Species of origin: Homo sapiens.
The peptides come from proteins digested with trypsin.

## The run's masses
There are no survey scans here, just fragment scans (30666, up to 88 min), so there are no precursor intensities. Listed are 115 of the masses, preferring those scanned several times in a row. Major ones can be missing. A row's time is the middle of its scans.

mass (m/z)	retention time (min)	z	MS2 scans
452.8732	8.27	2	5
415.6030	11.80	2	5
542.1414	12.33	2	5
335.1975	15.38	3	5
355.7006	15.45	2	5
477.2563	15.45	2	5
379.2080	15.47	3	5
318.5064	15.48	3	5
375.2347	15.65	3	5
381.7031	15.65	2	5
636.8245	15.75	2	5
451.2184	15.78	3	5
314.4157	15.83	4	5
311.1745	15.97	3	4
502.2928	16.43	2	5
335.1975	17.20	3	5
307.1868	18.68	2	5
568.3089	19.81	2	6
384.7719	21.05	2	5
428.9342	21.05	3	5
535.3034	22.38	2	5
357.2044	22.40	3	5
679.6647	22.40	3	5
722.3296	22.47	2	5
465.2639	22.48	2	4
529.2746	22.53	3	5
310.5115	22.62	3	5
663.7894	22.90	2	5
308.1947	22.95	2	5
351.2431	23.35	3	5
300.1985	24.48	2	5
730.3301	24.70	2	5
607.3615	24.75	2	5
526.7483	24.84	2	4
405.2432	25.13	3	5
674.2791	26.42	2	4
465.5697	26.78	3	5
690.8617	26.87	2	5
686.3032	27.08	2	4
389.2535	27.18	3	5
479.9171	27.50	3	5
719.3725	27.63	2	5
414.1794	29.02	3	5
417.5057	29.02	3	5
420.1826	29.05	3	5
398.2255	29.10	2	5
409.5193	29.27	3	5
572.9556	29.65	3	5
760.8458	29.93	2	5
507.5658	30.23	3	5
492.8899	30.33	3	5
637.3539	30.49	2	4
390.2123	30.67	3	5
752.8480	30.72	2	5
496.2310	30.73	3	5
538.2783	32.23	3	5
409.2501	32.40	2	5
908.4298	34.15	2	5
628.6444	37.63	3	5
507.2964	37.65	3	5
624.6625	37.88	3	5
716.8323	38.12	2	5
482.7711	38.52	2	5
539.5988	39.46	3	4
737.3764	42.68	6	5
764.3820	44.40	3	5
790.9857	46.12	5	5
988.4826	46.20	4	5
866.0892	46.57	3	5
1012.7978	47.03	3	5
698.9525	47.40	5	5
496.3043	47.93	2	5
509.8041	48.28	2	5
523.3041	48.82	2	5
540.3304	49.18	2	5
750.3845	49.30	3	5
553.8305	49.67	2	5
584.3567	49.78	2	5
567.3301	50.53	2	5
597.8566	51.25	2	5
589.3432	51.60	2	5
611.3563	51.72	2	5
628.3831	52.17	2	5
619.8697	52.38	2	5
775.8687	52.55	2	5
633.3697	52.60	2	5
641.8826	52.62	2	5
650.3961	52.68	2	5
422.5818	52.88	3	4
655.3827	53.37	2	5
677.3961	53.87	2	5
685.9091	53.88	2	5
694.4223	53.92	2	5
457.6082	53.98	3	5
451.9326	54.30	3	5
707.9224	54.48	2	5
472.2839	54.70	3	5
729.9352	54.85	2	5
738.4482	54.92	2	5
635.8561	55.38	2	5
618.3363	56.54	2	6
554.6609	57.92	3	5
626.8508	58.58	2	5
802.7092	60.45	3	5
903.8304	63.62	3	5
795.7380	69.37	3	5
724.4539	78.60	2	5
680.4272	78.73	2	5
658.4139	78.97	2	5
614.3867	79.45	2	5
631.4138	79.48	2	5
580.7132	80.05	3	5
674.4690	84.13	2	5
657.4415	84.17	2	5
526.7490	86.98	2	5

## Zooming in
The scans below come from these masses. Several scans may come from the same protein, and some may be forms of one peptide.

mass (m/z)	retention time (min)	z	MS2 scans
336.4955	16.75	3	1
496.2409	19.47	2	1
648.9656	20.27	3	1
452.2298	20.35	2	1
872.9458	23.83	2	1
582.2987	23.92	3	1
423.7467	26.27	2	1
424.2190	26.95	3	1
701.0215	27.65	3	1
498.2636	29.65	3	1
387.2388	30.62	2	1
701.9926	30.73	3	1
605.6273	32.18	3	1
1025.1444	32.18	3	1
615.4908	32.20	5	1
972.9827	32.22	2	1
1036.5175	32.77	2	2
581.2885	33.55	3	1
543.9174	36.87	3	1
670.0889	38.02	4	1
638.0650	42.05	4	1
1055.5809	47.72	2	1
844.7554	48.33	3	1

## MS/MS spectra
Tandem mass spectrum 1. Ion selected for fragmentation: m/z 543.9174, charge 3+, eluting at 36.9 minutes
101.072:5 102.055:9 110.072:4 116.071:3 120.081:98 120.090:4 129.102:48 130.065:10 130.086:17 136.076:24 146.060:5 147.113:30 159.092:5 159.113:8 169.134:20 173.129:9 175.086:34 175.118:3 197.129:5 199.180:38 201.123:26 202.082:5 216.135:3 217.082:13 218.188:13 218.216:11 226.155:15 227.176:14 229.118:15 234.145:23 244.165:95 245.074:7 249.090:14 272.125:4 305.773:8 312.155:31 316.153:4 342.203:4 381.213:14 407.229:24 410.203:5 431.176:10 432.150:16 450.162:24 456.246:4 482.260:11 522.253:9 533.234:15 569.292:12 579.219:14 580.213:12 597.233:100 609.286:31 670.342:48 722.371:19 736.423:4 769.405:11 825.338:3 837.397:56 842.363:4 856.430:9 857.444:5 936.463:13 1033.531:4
Fragment matches: 597.233 b5; 120.081 imm. F; 244.165 y2; 837.397 y7; 129.102 y1-H2O; 312.155 internal-PVD; 609.286 y5; 147.113 y1; 201.123 internal-LS; 136.076 imm. Y; 407.229 y3; 450.162 b4; 169.134 internal-PV-CO; 722.371 y6; 130.086 y1-NH3; 432.150 b4-H2O; 533.234 b5-CH4SO; 226.155 y2-H2O; 229.118 internal-DL; 249.090 b2; 579.219 b5-H2O; 936.463 y8; 580.213 b5-NH3; 431.176 internal-DLSD; 522.253 y4; 173.129 internal-LS-CO; 202.082 internal-SN; 197.129 internal-PV; 272.125 b3-CH4SO
Call: M(+15.99)TSNFPVDLSDYPK (fairly confident, 90%)

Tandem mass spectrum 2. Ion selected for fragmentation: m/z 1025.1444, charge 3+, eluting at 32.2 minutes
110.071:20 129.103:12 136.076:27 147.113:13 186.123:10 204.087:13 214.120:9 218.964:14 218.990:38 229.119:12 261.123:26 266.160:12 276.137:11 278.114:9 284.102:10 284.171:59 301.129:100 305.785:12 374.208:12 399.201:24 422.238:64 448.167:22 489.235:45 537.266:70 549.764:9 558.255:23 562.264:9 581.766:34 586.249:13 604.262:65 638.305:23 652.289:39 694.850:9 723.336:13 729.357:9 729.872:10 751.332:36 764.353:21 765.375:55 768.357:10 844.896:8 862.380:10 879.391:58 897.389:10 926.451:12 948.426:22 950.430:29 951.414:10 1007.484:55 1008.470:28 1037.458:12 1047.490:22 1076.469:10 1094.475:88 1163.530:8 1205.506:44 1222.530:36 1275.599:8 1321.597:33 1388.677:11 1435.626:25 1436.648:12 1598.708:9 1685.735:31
Fragment matches: 301.129 b2; 1094.475 y10; 284.171 y2; 1205.506 y11-NH3; 652.289 y12-H2O++; 1222.530 y11; 581.766 b10++; 1321.597 y12; 1685.735 y15; 950.430 y8; 136.076 imm. Y; 1435.626 y13; 399.201 y3; 638.305 b11++; 558.255 b4-H2O; 948.426 b8; 1047.490 b9; 448.167 b3; 764.353 y6; 110.071 imm. H; 147.113 y1; 229.119 internal-DL; 926.451 b16++; 266.160 y2-H2O; 1037.458 y9; 129.103 y1-H2O; 276.137 internal-M(+15.99)K; 1388.677 b12; 1076.469 y10-H2O; 186.123 internal-NV-CO; 1598.708 y14; 729.357 b13-H2O++; 278.114 internal-YN; 214.120 internal-NV; 694.850 b12++; 562.264 y4; 1275.599 b11
Call: YHM(+15.99)KADSVVDLLSYNVQGSGETTYDHK (confident, 99%)

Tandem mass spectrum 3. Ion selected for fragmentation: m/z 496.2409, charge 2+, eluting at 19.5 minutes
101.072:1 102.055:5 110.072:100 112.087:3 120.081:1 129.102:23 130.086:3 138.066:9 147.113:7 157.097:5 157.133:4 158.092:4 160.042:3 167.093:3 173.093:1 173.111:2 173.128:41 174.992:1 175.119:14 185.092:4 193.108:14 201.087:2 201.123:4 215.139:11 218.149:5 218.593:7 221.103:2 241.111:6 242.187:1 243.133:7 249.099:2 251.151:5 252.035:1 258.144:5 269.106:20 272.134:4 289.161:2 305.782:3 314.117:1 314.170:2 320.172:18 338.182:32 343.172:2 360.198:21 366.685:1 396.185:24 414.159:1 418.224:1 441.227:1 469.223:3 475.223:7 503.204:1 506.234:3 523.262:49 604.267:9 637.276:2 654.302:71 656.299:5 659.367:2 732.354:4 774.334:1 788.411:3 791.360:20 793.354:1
Fragment matches: 110.072 imm. H; 654.302 y5; 523.262 y4; 173.128 a2; 338.182 b3; 396.185 y6++; 360.198 y3; 269.106 internal-HM; 791.360 y6; 320.172 b3-H2O; 175.119 y1; 241.111 internal-HM-CO; 251.151 internal-LH; 201.123 b2; 272.134 y2-NH3; 158.092 y1-NH3; 112.087 imm. R-NH3; 506.234 y4-NH3; 469.223 b4; 343.172 y3-NH3; 289.161 y2; 637.276 y5-NH3; 503.204 internal-HMYA; 774.334 y6-NH3; 441.227 a4
Call: SLHMYANR (confident, 99%)

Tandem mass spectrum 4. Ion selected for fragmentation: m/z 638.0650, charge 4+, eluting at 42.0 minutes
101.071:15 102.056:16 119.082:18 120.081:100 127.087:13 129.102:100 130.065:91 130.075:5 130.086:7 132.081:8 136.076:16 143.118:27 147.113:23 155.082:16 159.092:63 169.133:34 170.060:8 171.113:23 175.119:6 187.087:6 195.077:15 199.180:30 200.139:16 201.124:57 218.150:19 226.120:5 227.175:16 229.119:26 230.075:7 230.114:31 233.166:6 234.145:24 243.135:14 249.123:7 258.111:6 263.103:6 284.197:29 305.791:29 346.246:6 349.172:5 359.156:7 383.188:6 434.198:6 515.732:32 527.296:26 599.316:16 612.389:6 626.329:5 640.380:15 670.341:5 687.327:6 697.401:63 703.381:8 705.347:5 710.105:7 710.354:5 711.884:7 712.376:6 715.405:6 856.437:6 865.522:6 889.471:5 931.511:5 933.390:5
Fragment matches: 120.081 imm. F; 129.102 y1-H2O; 159.092 imm. W; 284.197 b3; 143.118 a2; 234.145 y2; 147.113 y1; 171.113 b2; 599.316 y5; 101.071 imm. Q; 130.086 y1-NH3; 349.172 y3
Call: GLLIFDASSSWGPQM(+15.99)SASVHLDSK (fairly confident, 90%)

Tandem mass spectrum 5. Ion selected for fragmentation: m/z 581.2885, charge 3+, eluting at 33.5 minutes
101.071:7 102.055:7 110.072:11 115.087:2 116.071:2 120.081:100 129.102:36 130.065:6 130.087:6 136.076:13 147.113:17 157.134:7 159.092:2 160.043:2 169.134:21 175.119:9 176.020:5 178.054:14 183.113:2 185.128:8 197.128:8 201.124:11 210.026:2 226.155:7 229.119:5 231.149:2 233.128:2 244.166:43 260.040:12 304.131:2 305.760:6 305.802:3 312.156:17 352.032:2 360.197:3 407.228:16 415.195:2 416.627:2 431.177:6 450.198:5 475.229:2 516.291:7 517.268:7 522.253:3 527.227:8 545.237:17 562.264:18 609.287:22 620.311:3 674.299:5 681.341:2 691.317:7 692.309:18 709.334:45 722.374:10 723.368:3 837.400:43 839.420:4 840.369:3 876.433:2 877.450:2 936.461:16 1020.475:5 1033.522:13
Relative to scan 1, this peptide measures about 112.11 Da heavier. Recurring here: scan 1's y1, y2, y3, y4, y5, y6, y7 and y8. Shifted by that mass: that scan's b4 to 562.264 (b5 here), b5 to 709.334 (b6 here).
Fragment matches: 120.081 imm. F; 709.334 b6; 837.400 y7; 244.166 y2; 129.102 y1-H2O; 609.287 y5; 169.134 internal-PV-CO; 692.309 b6-NH3; 562.264 b5; 545.237 b5-NH3; 312.156 internal-PVD; 147.113 y1; 936.461 y8; 407.228 y3; 136.076 imm. Y; 1033.522 y9; 201.124 internal-LS; 722.374 y6; 197.128 internal-PV; 226.155 y2-H2O; 517.268 y9++; 691.317 b6-H2O; 130.087 y1-NH3; 431.177 internal-DLSD; 229.119 internal-DL; 1020.475 b9; 450.198 internal-TSNF; 522.253 y4; 681.341 a6; 183.113 internal-LS-H2O
Call: KMTSNFPVDLSDYPK (confident, 99%)

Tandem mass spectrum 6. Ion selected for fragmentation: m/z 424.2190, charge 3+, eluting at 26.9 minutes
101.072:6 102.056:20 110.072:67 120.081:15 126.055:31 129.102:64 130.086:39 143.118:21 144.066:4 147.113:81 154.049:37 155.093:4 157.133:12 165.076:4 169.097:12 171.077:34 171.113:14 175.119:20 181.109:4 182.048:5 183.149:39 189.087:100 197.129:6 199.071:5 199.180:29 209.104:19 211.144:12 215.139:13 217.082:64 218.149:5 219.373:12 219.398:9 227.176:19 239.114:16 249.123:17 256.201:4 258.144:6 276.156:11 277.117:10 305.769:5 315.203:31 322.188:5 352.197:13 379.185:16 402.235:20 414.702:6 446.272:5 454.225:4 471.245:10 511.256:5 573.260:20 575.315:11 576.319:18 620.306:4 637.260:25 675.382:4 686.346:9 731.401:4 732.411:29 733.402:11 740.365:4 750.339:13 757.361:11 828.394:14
Fragment matches: 189.087 a2; 147.113 y1; 110.072 imm. H; 129.102 y1-H2O; 217.082 b2; 130.086 y1-NH3; 315.203 y3; 102.056 imm. E; 402.235 y4; 379.185 y6++; 828.394 y7; 757.361 y6; 471.245 y8++; 414.702 y7++; 322.188 internal-LAH; 218.149 y2; 199.071 b2-H2O; 620.306 y5
Call: SEILAHW(+31.99)SPAK (fairly confident, 90%)

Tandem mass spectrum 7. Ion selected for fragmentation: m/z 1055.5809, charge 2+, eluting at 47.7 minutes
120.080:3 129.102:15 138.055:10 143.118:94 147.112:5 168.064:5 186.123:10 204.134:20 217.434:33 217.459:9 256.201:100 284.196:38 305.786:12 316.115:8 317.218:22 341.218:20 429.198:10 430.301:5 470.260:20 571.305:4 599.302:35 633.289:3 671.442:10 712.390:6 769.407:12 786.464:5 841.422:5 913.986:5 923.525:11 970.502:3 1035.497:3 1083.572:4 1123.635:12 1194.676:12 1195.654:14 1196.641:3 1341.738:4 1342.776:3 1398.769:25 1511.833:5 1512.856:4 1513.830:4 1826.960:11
Fragment matches: 256.201 a2; 143.118 a1; 284.196 b2; 599.302 b5; 1398.769 y13; 317.218 y3; 470.260 b4; 341.218 b3; 204.134 y2; 129.102 y1-H2O; 769.407 b7; 1194.676 y11; 1123.635 y10; 923.525 y8; 1826.960 y17; 671.442 y6; 429.198 internal-LGEE; 186.123 y2-H2O; 316.115 internal-GEE; 712.390 b6; 430.301 y4; 786.464 y7; 147.112 y1; 913.986 y17++; 1341.738 y12; 571.305 a5; 120.080 imm. F
Call: (+57.02)-ILGEELGFASLHDLQLLGK (leaning, 75%); else none of these (doubtful, 25%)

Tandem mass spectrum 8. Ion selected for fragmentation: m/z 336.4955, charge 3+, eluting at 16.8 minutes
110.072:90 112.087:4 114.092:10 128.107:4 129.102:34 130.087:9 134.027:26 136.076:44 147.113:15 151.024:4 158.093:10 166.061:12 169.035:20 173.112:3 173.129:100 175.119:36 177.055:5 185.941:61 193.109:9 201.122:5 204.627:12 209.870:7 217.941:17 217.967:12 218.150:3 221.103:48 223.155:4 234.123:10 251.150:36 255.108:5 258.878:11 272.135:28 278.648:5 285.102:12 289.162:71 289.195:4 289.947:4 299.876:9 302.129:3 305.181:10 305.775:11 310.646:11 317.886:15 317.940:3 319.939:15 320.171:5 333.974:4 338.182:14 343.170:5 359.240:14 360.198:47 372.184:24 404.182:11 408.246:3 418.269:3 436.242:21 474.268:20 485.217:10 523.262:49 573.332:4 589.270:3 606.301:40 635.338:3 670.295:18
Against scan 3, this peptide measures about 16.00 Da heavier. Shared peaks include scan 3's b2, b3, y1, y2, y3 and y4. Shifted by that mass, divided by the ion's charge: that scan's b4 to 485.217, y5 to 670.295, y6++ to 404.182.
Fragment matches: 173.129 a2; 110.072 imm. H; 289.162 y2; 523.262 y4; 360.198 y3; 136.076 imm. Y; 606.301 y5-CH4SO; 251.150 internal-LH; 175.119 y1; 272.135 y2-NH3; 372.184 y6-CH4SO++; 670.295 y5; 338.182 b3; 285.102 internal-HM(+15.99); 404.182 y6++; 485.217 b4; 158.093 y1-NH3; 320.171 b3-H2O; 343.170 y3-NH3; 201.122 b2; 223.155 internal-LH-CO; 112.087 imm. R-NH3
Call: SLHM(+15.99)YANR (confident, 99%)
Probable co-eluting peptide: ARAHVDALR (3+, m/z 336.86): 359.240 y3; 436.242 b4; 474.268 y4; 573.332 y5

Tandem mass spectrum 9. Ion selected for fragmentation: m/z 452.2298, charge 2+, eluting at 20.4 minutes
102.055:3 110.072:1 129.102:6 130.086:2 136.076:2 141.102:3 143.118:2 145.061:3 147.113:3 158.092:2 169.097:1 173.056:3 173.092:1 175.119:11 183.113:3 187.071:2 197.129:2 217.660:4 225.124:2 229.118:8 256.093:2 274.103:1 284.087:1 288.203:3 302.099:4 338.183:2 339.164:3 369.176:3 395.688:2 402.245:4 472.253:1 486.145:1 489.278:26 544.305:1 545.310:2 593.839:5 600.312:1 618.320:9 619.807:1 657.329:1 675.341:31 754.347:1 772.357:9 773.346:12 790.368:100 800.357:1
Fragment matches: 790.368 y7; 675.341 y6; 489.278 y4; 773.346 y7-NH3; 175.119 y1; 772.357 y7-H2O; 618.320 y5; 229.118 b2; 402.245 y3; 302.099 internal-N(+0.98)GE; 288.203 y2; 102.055 imm. E; 173.056 internal-N(+0.98)G; 145.061 internal-N(+0.98)G-CO; 158.092 y1-NH3; 256.093 internal-GES-H2O; 395.688 y7++; 187.071 internal-GE; 274.103 internal-GES; 472.253 y4-NH3; 657.329 y6-H2O; 284.087 internal-N(+0.98)GE-H2O; 600.312 y5-H2O
Call: LN(+0.98)GESNLR (confident, 99%)

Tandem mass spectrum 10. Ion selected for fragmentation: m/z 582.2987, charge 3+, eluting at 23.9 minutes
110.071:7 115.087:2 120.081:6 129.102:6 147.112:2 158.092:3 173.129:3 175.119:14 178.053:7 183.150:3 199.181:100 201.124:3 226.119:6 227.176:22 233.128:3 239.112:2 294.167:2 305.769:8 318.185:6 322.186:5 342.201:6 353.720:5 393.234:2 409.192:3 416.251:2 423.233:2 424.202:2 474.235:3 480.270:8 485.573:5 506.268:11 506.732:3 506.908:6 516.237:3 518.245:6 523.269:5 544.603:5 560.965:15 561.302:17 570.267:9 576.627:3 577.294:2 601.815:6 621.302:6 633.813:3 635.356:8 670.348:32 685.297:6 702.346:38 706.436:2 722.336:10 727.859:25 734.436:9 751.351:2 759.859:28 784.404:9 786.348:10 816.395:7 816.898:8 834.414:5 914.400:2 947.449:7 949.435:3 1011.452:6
Fragment matches: 199.181 a2; 702.346 y11++; 670.348 y11-CH4SO++; 759.859 y12++; 727.859 y12-CH4SO++; 227.176 b2; 561.302 precursor-CH4SO+++ 13C; 560.965 precursor-CH4SO+++; 175.119 y1; 506.268 y4-CH4SO; 786.348 y6; 570.267 y4; 734.436 b6; 784.404 y13-CH4SO++; 816.898 y13++ 13C; 635.356 b5; 480.270 b8++; 947.449 y8-CH4SO; 110.071 imm. H; 816.395 y13++; 601.815 y10-CH4SO++; 120.081 imm. F; 685.297 y5; 342.201 b3; 318.185 b5++; 506.908 y12+++; 226.119 internal-PQ; 1011.452 y8; 322.186 y2; 544.603 y13+++; 633.813 y10++; 576.627 precursor-NH3+++; 409.192 internal-DHR; 158.092 y1-NH3; 393.234 internal-HRV; 706.436 a6; 294.167 internal-HR; 914.400 y7; 423.233 y3; 751.351 y12-NH3++; 416.251 b7++
Call: LLDHRVPQTDM(+15.99)TFR (confident, 99%)

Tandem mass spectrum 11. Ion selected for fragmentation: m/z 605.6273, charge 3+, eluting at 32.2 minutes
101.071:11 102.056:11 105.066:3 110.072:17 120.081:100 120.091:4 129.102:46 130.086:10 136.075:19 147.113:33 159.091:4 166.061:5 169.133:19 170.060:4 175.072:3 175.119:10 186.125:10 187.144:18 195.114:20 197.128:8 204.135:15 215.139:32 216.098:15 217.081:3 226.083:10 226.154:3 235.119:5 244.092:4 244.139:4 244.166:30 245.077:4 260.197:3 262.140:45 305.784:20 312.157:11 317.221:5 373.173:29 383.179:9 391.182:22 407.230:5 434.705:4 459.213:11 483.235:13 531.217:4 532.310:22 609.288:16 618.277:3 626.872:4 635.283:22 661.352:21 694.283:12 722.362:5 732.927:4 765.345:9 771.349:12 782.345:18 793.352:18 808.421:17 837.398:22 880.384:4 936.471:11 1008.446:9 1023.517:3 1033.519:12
Against scan 5, the neutral mass is about 73.02 Da heavier. Shared peaks include scan 5's y1, y2, y3, y5, y7, y8 and y9. Shifted by that mass: that scan's b5 to 635.283, b6 to 782.345.
Fragment matches: 120.081 imm. F; 129.102 y1-H2O; 147.113 y1; 244.166 y2; 837.398 y7; 635.283 b5; 136.075 imm. Y; 782.345 b6; 609.288 y5; 1033.519 y9; 312.157 internal-PVD; 936.471 y8; 186.125 b1; 130.086 y1-NH3; 407.230 y3; 226.154 y2-H2O
Call: (+57.02)-KM(+15.99)TSNFPVDLSDYPK (tentative, 60%); else K(+57.02)M(+15.99)TSNFPVDLSDYPK (doubtful, 25%); else none of these (doubtful, 15%)
The fragments leave the site open.

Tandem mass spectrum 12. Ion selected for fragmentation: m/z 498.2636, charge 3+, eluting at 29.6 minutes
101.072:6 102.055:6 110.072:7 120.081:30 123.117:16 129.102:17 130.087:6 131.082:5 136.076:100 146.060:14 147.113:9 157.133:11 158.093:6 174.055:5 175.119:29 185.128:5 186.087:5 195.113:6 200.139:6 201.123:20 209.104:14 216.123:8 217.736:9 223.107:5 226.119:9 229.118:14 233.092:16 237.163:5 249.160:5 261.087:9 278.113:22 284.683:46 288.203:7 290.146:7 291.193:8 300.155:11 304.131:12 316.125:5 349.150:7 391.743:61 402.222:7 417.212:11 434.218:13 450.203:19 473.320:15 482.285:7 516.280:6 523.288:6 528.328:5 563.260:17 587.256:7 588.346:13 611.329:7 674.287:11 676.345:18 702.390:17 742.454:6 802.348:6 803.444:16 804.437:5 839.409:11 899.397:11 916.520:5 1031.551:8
Fragment matches: 136.076 imm. Y; 175.119 y1; 278.113 b2; 702.390 y6; 803.444 y7; 473.320 y4; 588.346 y5; 300.155 internal-ALD; 261.087 b2-NH3; 1031.551 y9; 349.150 b3; 402.222 y7++; 288.203 y2; 158.093 y1-NH3; 516.280 y9++; 200.139 y3-NH3++; 237.163 y4++; 916.520 y8
Call: YNALDLTNN(+0.98)GKLR (confident, 99%)

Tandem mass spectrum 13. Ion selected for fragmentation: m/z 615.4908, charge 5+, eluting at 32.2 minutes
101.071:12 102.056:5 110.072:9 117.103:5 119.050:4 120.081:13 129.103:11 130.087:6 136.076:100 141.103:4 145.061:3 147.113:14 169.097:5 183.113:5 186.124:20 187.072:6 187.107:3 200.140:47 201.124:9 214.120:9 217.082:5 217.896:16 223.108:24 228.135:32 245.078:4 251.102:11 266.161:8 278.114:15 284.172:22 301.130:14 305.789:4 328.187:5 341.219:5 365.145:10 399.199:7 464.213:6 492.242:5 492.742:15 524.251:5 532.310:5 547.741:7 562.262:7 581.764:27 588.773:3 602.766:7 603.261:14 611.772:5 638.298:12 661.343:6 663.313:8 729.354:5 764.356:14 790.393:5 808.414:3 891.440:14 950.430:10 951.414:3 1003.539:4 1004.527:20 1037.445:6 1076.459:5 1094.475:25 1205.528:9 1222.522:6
The same neutral mass as scan 2, at another charge and at about the same time. Shared peaks include that scan's y1, y2, y3, y4, y6, y8, y9 and y10.
Fragment matches: 136.076 imm. Y; 200.140 internal-KA; 228.135 internal-VQ; 581.764 b10++; 1094.475 y10; 223.108 internal-SY-CO; 284.172 y2; 186.124 internal-NV-CO; 278.114 internal-YN; 603.261 y11-NH3++; 147.113 y1; 764.356 y6; 301.130 b2; 101.071 imm. Q; 129.103 y1-H2O; 251.102 internal-SY; 365.145 internal-SYN; 950.430 y8; 214.120 internal-NV; 201.124 internal-LS; 110.072 imm. H; 663.313 y5; 266.161 y2-H2O; 547.741 y10++; 399.199 y3; 602.766 y11-H2O++; 562.262 y4; 1037.445 y9; 130.087 y1-NH3; 187.072 internal-AD; 464.213 internal-SYNV; 102.056 imm. E; 183.113 internal-LS-H2O; 611.772 y11++; 169.097 internal-SV-H2O; 1076.459 y10-H2O; 729.354 b13-H2O++; 524.251 b9++; 328.187 internal-VDL; 187.107 internal-SV; 145.061 internal-GS
Call: YHM(+15.99)KADSVVDLLSYNVQGSGETTYDHK (confident, 99%)

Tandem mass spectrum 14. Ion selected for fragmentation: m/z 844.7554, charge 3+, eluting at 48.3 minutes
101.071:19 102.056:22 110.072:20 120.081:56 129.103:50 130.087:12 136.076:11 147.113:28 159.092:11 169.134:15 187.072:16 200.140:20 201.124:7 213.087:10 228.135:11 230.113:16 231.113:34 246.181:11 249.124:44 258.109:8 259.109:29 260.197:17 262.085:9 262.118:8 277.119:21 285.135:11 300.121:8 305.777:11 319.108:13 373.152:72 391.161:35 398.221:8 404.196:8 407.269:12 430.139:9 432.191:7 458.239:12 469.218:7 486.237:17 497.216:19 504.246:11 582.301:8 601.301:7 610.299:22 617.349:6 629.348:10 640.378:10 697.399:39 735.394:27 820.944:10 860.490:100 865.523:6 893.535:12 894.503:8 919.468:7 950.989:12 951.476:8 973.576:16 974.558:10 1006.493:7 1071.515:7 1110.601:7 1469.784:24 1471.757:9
Fragment matches: 860.490 y7; 373.152 b3-H2O; 120.081 imm. F; 129.103 y1-H2O; 249.124 a2; 391.161 b3; 259.109 b2-H2O; 147.113 y1; 735.394 y12++; 1469.784 y12; 610.299 internal-PDFHI; 102.056 a1; 277.119 b2; 200.140 internal-NL-CO; 110.072 imm. H; 497.216 internal-PDFH; 101.071 imm. Q; 486.237 b4-H2O; 260.197 y2; 973.576 y8; 319.108 internal-NM(+15.99)G; 407.269 y3; 950.989 y16++; 130.087 y1-NH3; 285.135 internal-FH; 228.135 internal-NL; 504.246 b4; 213.087 internal-PD; 629.348 y10++; 262.085 internal-NM(+15.99); 262.118 internal-FN; 398.221 internal-FHI; 1006.493 y17-NH3++; 432.191 internal-NM(+15.99)GL; 601.301 internal-PENLF
Call: EFNLQNM(+15.99)GLPDFHIPENLFLK (confident, 99%)

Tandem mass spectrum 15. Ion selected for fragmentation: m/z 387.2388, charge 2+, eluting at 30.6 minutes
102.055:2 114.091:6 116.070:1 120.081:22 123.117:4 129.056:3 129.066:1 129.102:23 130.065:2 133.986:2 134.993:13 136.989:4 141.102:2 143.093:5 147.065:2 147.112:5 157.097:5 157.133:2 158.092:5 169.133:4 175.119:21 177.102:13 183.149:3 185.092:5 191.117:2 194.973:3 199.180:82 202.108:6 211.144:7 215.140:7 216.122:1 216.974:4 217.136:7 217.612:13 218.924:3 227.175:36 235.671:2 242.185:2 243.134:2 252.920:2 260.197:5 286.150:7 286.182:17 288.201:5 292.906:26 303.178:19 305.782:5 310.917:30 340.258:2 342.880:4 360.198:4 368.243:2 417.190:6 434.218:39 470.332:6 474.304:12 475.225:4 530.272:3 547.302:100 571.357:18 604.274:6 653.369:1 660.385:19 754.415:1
Fragment matches: 547.302 y5; 199.180 a2; 434.218 y4; 227.175 b2; 175.119 y1; 303.178 y3; 660.385 y6; 217.612 y4++; 286.150 y3-NH3; 417.190 y4-NH3; 158.092 y1-NH3; 530.272 y5-NH3; 340.258 b3; 129.066 internal-GA
Call: LLLMGAR (fairly confident, 90%)

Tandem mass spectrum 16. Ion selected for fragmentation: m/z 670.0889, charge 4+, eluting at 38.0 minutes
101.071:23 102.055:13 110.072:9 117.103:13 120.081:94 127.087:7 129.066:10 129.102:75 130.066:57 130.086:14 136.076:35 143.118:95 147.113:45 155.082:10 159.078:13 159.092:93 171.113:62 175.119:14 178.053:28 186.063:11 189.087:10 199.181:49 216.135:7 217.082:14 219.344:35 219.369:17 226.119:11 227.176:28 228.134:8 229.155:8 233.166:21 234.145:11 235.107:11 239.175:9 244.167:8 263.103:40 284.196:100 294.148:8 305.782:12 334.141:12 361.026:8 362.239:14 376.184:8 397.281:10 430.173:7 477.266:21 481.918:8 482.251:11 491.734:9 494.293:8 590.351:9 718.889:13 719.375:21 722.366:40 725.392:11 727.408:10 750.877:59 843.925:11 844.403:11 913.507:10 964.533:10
Relative to scan 4, the neutral mass is about 128.10 Da heavier. Shared peaks include scan 4's b2, b3 and y1. Moved by the same mass: scan 4's y2 to 362.239 (y3 here), y3 to 477.266 (y4 here), y5 to 727.408 (y6 here).
Fragment matches: 284.196 b3; 143.118 a2; 120.081 imm. F; 159.092 imm. W; 129.102 y1-H2O; 171.113 b2; 750.877 y14++; 199.181 internal-LL-CO; 147.113 y1; 722.366 y13++; 263.103 internal-FD; 227.176 internal-LL; 101.071 imm. Q; 477.266 y4; 130.086 y1-NH3; 362.239 y3; 159.078 internal-AS; 334.141 internal-FDA; 843.925 y15++; 235.107 internal-FD-CO; 226.119 internal-PQ; 844.403 b24+++; 482.251 y13+++ 13C; 727.408 y6; 397.281 b4; 155.082 internal-GP; 913.507 y8; 110.072 imm. H; 590.351 y5; 376.184 internal-IFD; 481.918 y13+++; 216.135 internal-SK; 430.173 internal-GPQM(+15.99); 127.087 internal-GP-CO
Call: GLLIFDASSSWGPQM(+15.99)SASVHLDSKK (confident, 99%)

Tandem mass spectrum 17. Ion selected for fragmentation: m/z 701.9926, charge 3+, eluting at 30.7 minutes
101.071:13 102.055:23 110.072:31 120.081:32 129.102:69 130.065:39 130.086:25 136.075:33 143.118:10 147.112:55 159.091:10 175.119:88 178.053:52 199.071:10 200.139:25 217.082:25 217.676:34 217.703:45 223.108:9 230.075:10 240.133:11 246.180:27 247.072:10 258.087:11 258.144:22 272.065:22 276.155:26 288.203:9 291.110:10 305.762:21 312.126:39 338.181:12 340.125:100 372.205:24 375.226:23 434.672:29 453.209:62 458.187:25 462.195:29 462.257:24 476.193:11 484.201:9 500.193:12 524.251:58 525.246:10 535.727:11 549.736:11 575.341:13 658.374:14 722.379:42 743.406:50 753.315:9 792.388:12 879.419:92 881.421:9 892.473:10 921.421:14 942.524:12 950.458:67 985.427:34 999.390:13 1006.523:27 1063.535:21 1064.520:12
Fragment matches: 129.102 y1-H2O; 147.112 y1; 722.379 y6; 110.072 imm. H; 434.672 b7++; 1006.523 y9; 276.155 y2; 130.086 y1-NH3; 462.257 y4; 102.055 imm. E; 375.226 y3; 258.144 y2-H2O; 658.374 y6-CH4SO; 999.390 b8; 101.071 imm. Q; 575.341 y5; 942.524 y9-CH4SO; 500.193 b8++; 549.736 b9++; 892.473 y8; 753.315 b6
Call: DDKHEQDMVNGIM(+15.99)LSVEK (confident, 99%)

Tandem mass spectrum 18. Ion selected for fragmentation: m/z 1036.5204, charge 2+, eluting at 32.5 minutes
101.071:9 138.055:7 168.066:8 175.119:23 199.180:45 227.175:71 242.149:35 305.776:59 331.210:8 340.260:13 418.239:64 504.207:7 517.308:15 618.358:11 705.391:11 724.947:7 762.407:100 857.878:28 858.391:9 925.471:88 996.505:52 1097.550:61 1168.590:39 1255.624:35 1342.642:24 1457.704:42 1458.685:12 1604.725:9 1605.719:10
Fragment matches: 762.407 y7; 925.471 y8; 227.175 b2; 418.239 y3; 1097.550 y10; 996.505 y9; 199.180 a2; 1457.704 y14; 1168.590 y11; 1255.624 y12; 242.149 internal-LQ; 857.878 y16-H2O++; 1342.642 y13; 175.119 y1; 517.308 y4; 340.260 b3; 705.391 y6; 618.358 y5; 1605.719 y15 13C; 858.391 y16-NH3++; 1604.725 y15; 101.071 imm. Q; 331.210 y2; 504.207 internal-LQM(+15.99)D
Call: LLLQM(+15.99)DSSATAYGSTVSK(+27.99)R (leaning, 80%); else LLLQM(+15.99)DSSATAYGSTVS(+27.99)KR (doubtful, 5%)
The fragments leave the site open.

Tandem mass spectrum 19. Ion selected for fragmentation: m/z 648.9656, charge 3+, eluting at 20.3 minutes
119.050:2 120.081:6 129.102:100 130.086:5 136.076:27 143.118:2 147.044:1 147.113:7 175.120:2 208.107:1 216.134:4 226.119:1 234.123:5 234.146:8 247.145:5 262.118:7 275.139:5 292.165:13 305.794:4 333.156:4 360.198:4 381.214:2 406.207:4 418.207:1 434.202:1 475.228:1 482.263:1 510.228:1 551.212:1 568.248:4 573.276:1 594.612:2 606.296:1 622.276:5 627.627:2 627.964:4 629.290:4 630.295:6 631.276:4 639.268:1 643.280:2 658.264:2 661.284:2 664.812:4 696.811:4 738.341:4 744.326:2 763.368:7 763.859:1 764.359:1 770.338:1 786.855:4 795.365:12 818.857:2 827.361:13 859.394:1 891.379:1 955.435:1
Fragment matches: 129.102 y1-H2O; 136.076 imm. Y; 292.165 b2; 827.361 y14++; 795.365 b7-NH3; 234.146 y2; 147.113 y1; 120.081 imm. F; 130.086 y1-NH3; 275.139 b2-NH3; 333.156 internal-NFA; 738.341 y13-CH4SO++; 629.290 y5; 664.812 y12-CH4SO++; 216.134 y2-H2O; 696.811 y12++; 406.207 b3; 627.964 precursor-CH4SO+++ 13C; 627.627 precursor-CH4SO+++; 643.280 precursor-NH3+++; 381.214 y3; 594.612 y15+++; 818.857 y14-NH3++; 661.284 y11++; 744.326 y6; 770.338 y13++; 510.228 y8++; 891.379 b15-NH3++; 606.296 b5-H2O; 434.202 internal-NFAT; 482.263 y4
Call: YKNFATSNKM(+15.99)DM(+15.99)TFSK (confident, 99%)

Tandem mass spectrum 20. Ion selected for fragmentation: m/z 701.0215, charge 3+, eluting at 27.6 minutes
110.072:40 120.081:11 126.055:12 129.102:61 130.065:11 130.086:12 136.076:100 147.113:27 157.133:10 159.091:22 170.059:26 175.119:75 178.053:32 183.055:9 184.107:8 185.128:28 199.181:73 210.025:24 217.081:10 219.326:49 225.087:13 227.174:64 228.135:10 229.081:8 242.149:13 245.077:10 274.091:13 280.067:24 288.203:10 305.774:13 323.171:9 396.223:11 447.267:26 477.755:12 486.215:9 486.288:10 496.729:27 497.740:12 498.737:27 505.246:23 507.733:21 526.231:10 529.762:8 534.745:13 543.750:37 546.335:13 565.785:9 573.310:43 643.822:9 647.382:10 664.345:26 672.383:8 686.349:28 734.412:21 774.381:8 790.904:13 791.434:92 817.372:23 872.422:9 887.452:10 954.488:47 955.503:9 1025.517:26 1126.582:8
Fragment matches: 136.076 imm. Y; 791.434 y7; 175.119 y1; 199.181 a2; 227.174 b2; 954.488 y8; 686.349 y13++; 447.267 y3; 817.372 y15++; 734.412 y6; 242.149 internal-LQ; 546.335 y4; 477.755 y8++; 396.223 y7++; 647.382 y5; 1126.582 y10
Call: LLLQM(+15.99)DSSATAYGSTVSK(+57.02)R (leaning, 75%); else none of these (doubtful, 25%)

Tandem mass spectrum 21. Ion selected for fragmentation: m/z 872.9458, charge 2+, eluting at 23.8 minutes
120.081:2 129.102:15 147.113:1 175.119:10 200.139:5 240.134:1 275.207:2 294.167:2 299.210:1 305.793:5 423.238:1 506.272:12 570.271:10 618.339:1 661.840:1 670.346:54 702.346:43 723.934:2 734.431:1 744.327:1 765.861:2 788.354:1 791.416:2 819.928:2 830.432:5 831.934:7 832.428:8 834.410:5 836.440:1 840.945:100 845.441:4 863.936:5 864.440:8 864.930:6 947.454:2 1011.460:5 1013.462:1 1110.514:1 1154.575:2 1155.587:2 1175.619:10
The same neutral mass as scan 10, in a different charge state and at about the same time. Shared peaks include scan 10's b6, y1, y3, y4, y8 and y11++.
Fragment matches: 840.945 precursor-CH4SO++; 670.346 y11-CH4SO++; 702.346 y11++; 506.272 y4-CH4SO; 175.119 y1; 1175.619 b10; 570.271 y4; 864.440 precursor-H2O++ 13C; 863.936 precursor-H2O++; 1011.460 y8; 947.454 y8-CH4SO; 120.081 imm. F; 734.431 b6; 423.238 y3; 618.339 b5-NH3
Call: LLDHRVPQTDM(+15.99)TFR (fairly confident, 90%)

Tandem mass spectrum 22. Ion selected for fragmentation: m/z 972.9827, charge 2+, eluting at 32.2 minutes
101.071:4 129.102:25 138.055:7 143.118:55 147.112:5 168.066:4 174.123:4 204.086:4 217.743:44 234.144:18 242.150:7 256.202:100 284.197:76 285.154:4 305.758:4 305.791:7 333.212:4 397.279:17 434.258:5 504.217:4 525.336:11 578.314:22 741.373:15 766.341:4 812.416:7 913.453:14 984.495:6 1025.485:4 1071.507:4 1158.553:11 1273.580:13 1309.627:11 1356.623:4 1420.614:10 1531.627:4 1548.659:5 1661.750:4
Fragment matches: 256.202 a2; 284.197 b2; 143.118 a1; 129.102 y1-H2O; 578.314 y6; 234.144 y2; 397.279 b3; 741.373 y7; 913.453 y9; 1273.580 y13; 525.336 b4; 1158.553 y12; 1420.614 y14; 242.150 internal-LQ; 812.416 y8; 984.495 y10; 434.258 y4; 147.112 y1; 1548.659 y15; 1531.627 y15-NH3; 1356.623 y14-CH4SO; 1661.750 y16; 101.071 imm. Q; 333.212 y3
Call: (+57.02)-LLLQM(+15.99)DSSATAYGSTVSK (leaning, 65%); else none of these (doubtful, 35%)

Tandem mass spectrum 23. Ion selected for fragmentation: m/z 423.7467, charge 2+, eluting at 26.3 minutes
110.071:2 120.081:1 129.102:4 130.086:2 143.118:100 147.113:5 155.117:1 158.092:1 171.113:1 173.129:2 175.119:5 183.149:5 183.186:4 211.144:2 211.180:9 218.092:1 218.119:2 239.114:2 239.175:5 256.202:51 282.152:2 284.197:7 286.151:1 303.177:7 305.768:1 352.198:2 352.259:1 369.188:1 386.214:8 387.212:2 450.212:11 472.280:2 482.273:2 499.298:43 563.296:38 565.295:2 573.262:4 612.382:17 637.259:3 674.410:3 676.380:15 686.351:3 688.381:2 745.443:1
Fragment matches: 143.118 a1; 256.202 a2; 499.298 y5-CH4SO; 563.296 y5; 612.382 y6-CH4SO; 676.380 y6; 450.212 y4; 386.214 y4-CH4SO; 284.197 b2; 303.177 y3; 175.119 y1; 282.152 y5++; 158.092 y1-NH3; 171.113 b1; 286.151 y3-NH3
Call: (+57.02)-LLLM(+15.99)GAR (fairly confident, 90%)

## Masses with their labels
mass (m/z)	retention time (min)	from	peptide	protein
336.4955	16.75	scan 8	SLHM(+15.99)YANR	APOB
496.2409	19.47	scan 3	SLHMYANR	APOB
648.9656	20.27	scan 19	YKNFATSNKM(+15.99)DM(+15.99)TFSK	APOB
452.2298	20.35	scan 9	LN(+0.98)GESNLR	APOB
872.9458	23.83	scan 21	LLDHRVPQTDM(+15.99)TFR	APOB
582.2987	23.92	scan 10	LLDHRVPQTDM(+15.99)TFR	APOB
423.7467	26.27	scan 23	(+57.02)-LLLM(+15.99)GAR	APOB
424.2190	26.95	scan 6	SEILAHW(+31.99)SPAK	APOB
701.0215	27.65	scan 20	LLLQM(+15.99)DSSATAYGSTVSK(+57.02)R (uncertain)	APOB, if the peptide is right
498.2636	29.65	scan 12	YNALDLTNN(+0.98)GKLR	APOB
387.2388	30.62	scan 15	LLLMGAR	APOB
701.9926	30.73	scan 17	DDKHEQDMVNGIM(+15.99)LSVEK	APOB
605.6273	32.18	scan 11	(+57.02)-KM(+15.99)TSNFPVDLSDYPK (site uncertain)	APOB
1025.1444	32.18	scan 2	YHM(+15.99)KADSVVDLLSYNVQGSGETTYDHK	APOB
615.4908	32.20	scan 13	YHM(+15.99)KADSVVDLLSYNVQGSGETTYDHK	APOB
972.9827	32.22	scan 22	(+57.02)-LLLQM(+15.99)DSSATAYGSTVSK (uncertain)	APOB, if the peptide is right
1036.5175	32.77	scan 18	LLLQM(+15.99)DSSATAYGSTVSK(+27.99)R (site uncertain)	APOB
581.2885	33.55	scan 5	KMTSNFPVDLSDYPK	APOB
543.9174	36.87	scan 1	M(+15.99)TSNFPVDLSDYPK	APOB
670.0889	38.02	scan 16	GLLIFDASSSWGPQM(+15.99)SASVHLDSKK	APOB
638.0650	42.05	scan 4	GLLIFDASSSWGPQM(+15.99)SASVHLDSK	APOB
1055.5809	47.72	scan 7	(+57.02)-ILGEELGFASLHDLQLLGK (uncertain)	APOB, if the peptide is right
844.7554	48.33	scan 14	EFNLQNM(+15.99)GLPDFHIPENLFLK	APOB

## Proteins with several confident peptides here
- Scans 1, 2, 3, 4, 5, 6, 8, 9, 10, 11, 12, 13, 14, 15, 16, 17, 18, 19, 21 and 23: 15 peptides of Apolipoprotein B-100 (APOB, P04114). These scans cover residues 743-760, 798-804, 1135-1164, 1188-1224, 1260-1280, 1389-1415, 1451-1475, 1514-1521, 1578-1593 and 1803-1815 of its 4563 residues. Scans 7, 20 and 22 may belong here too.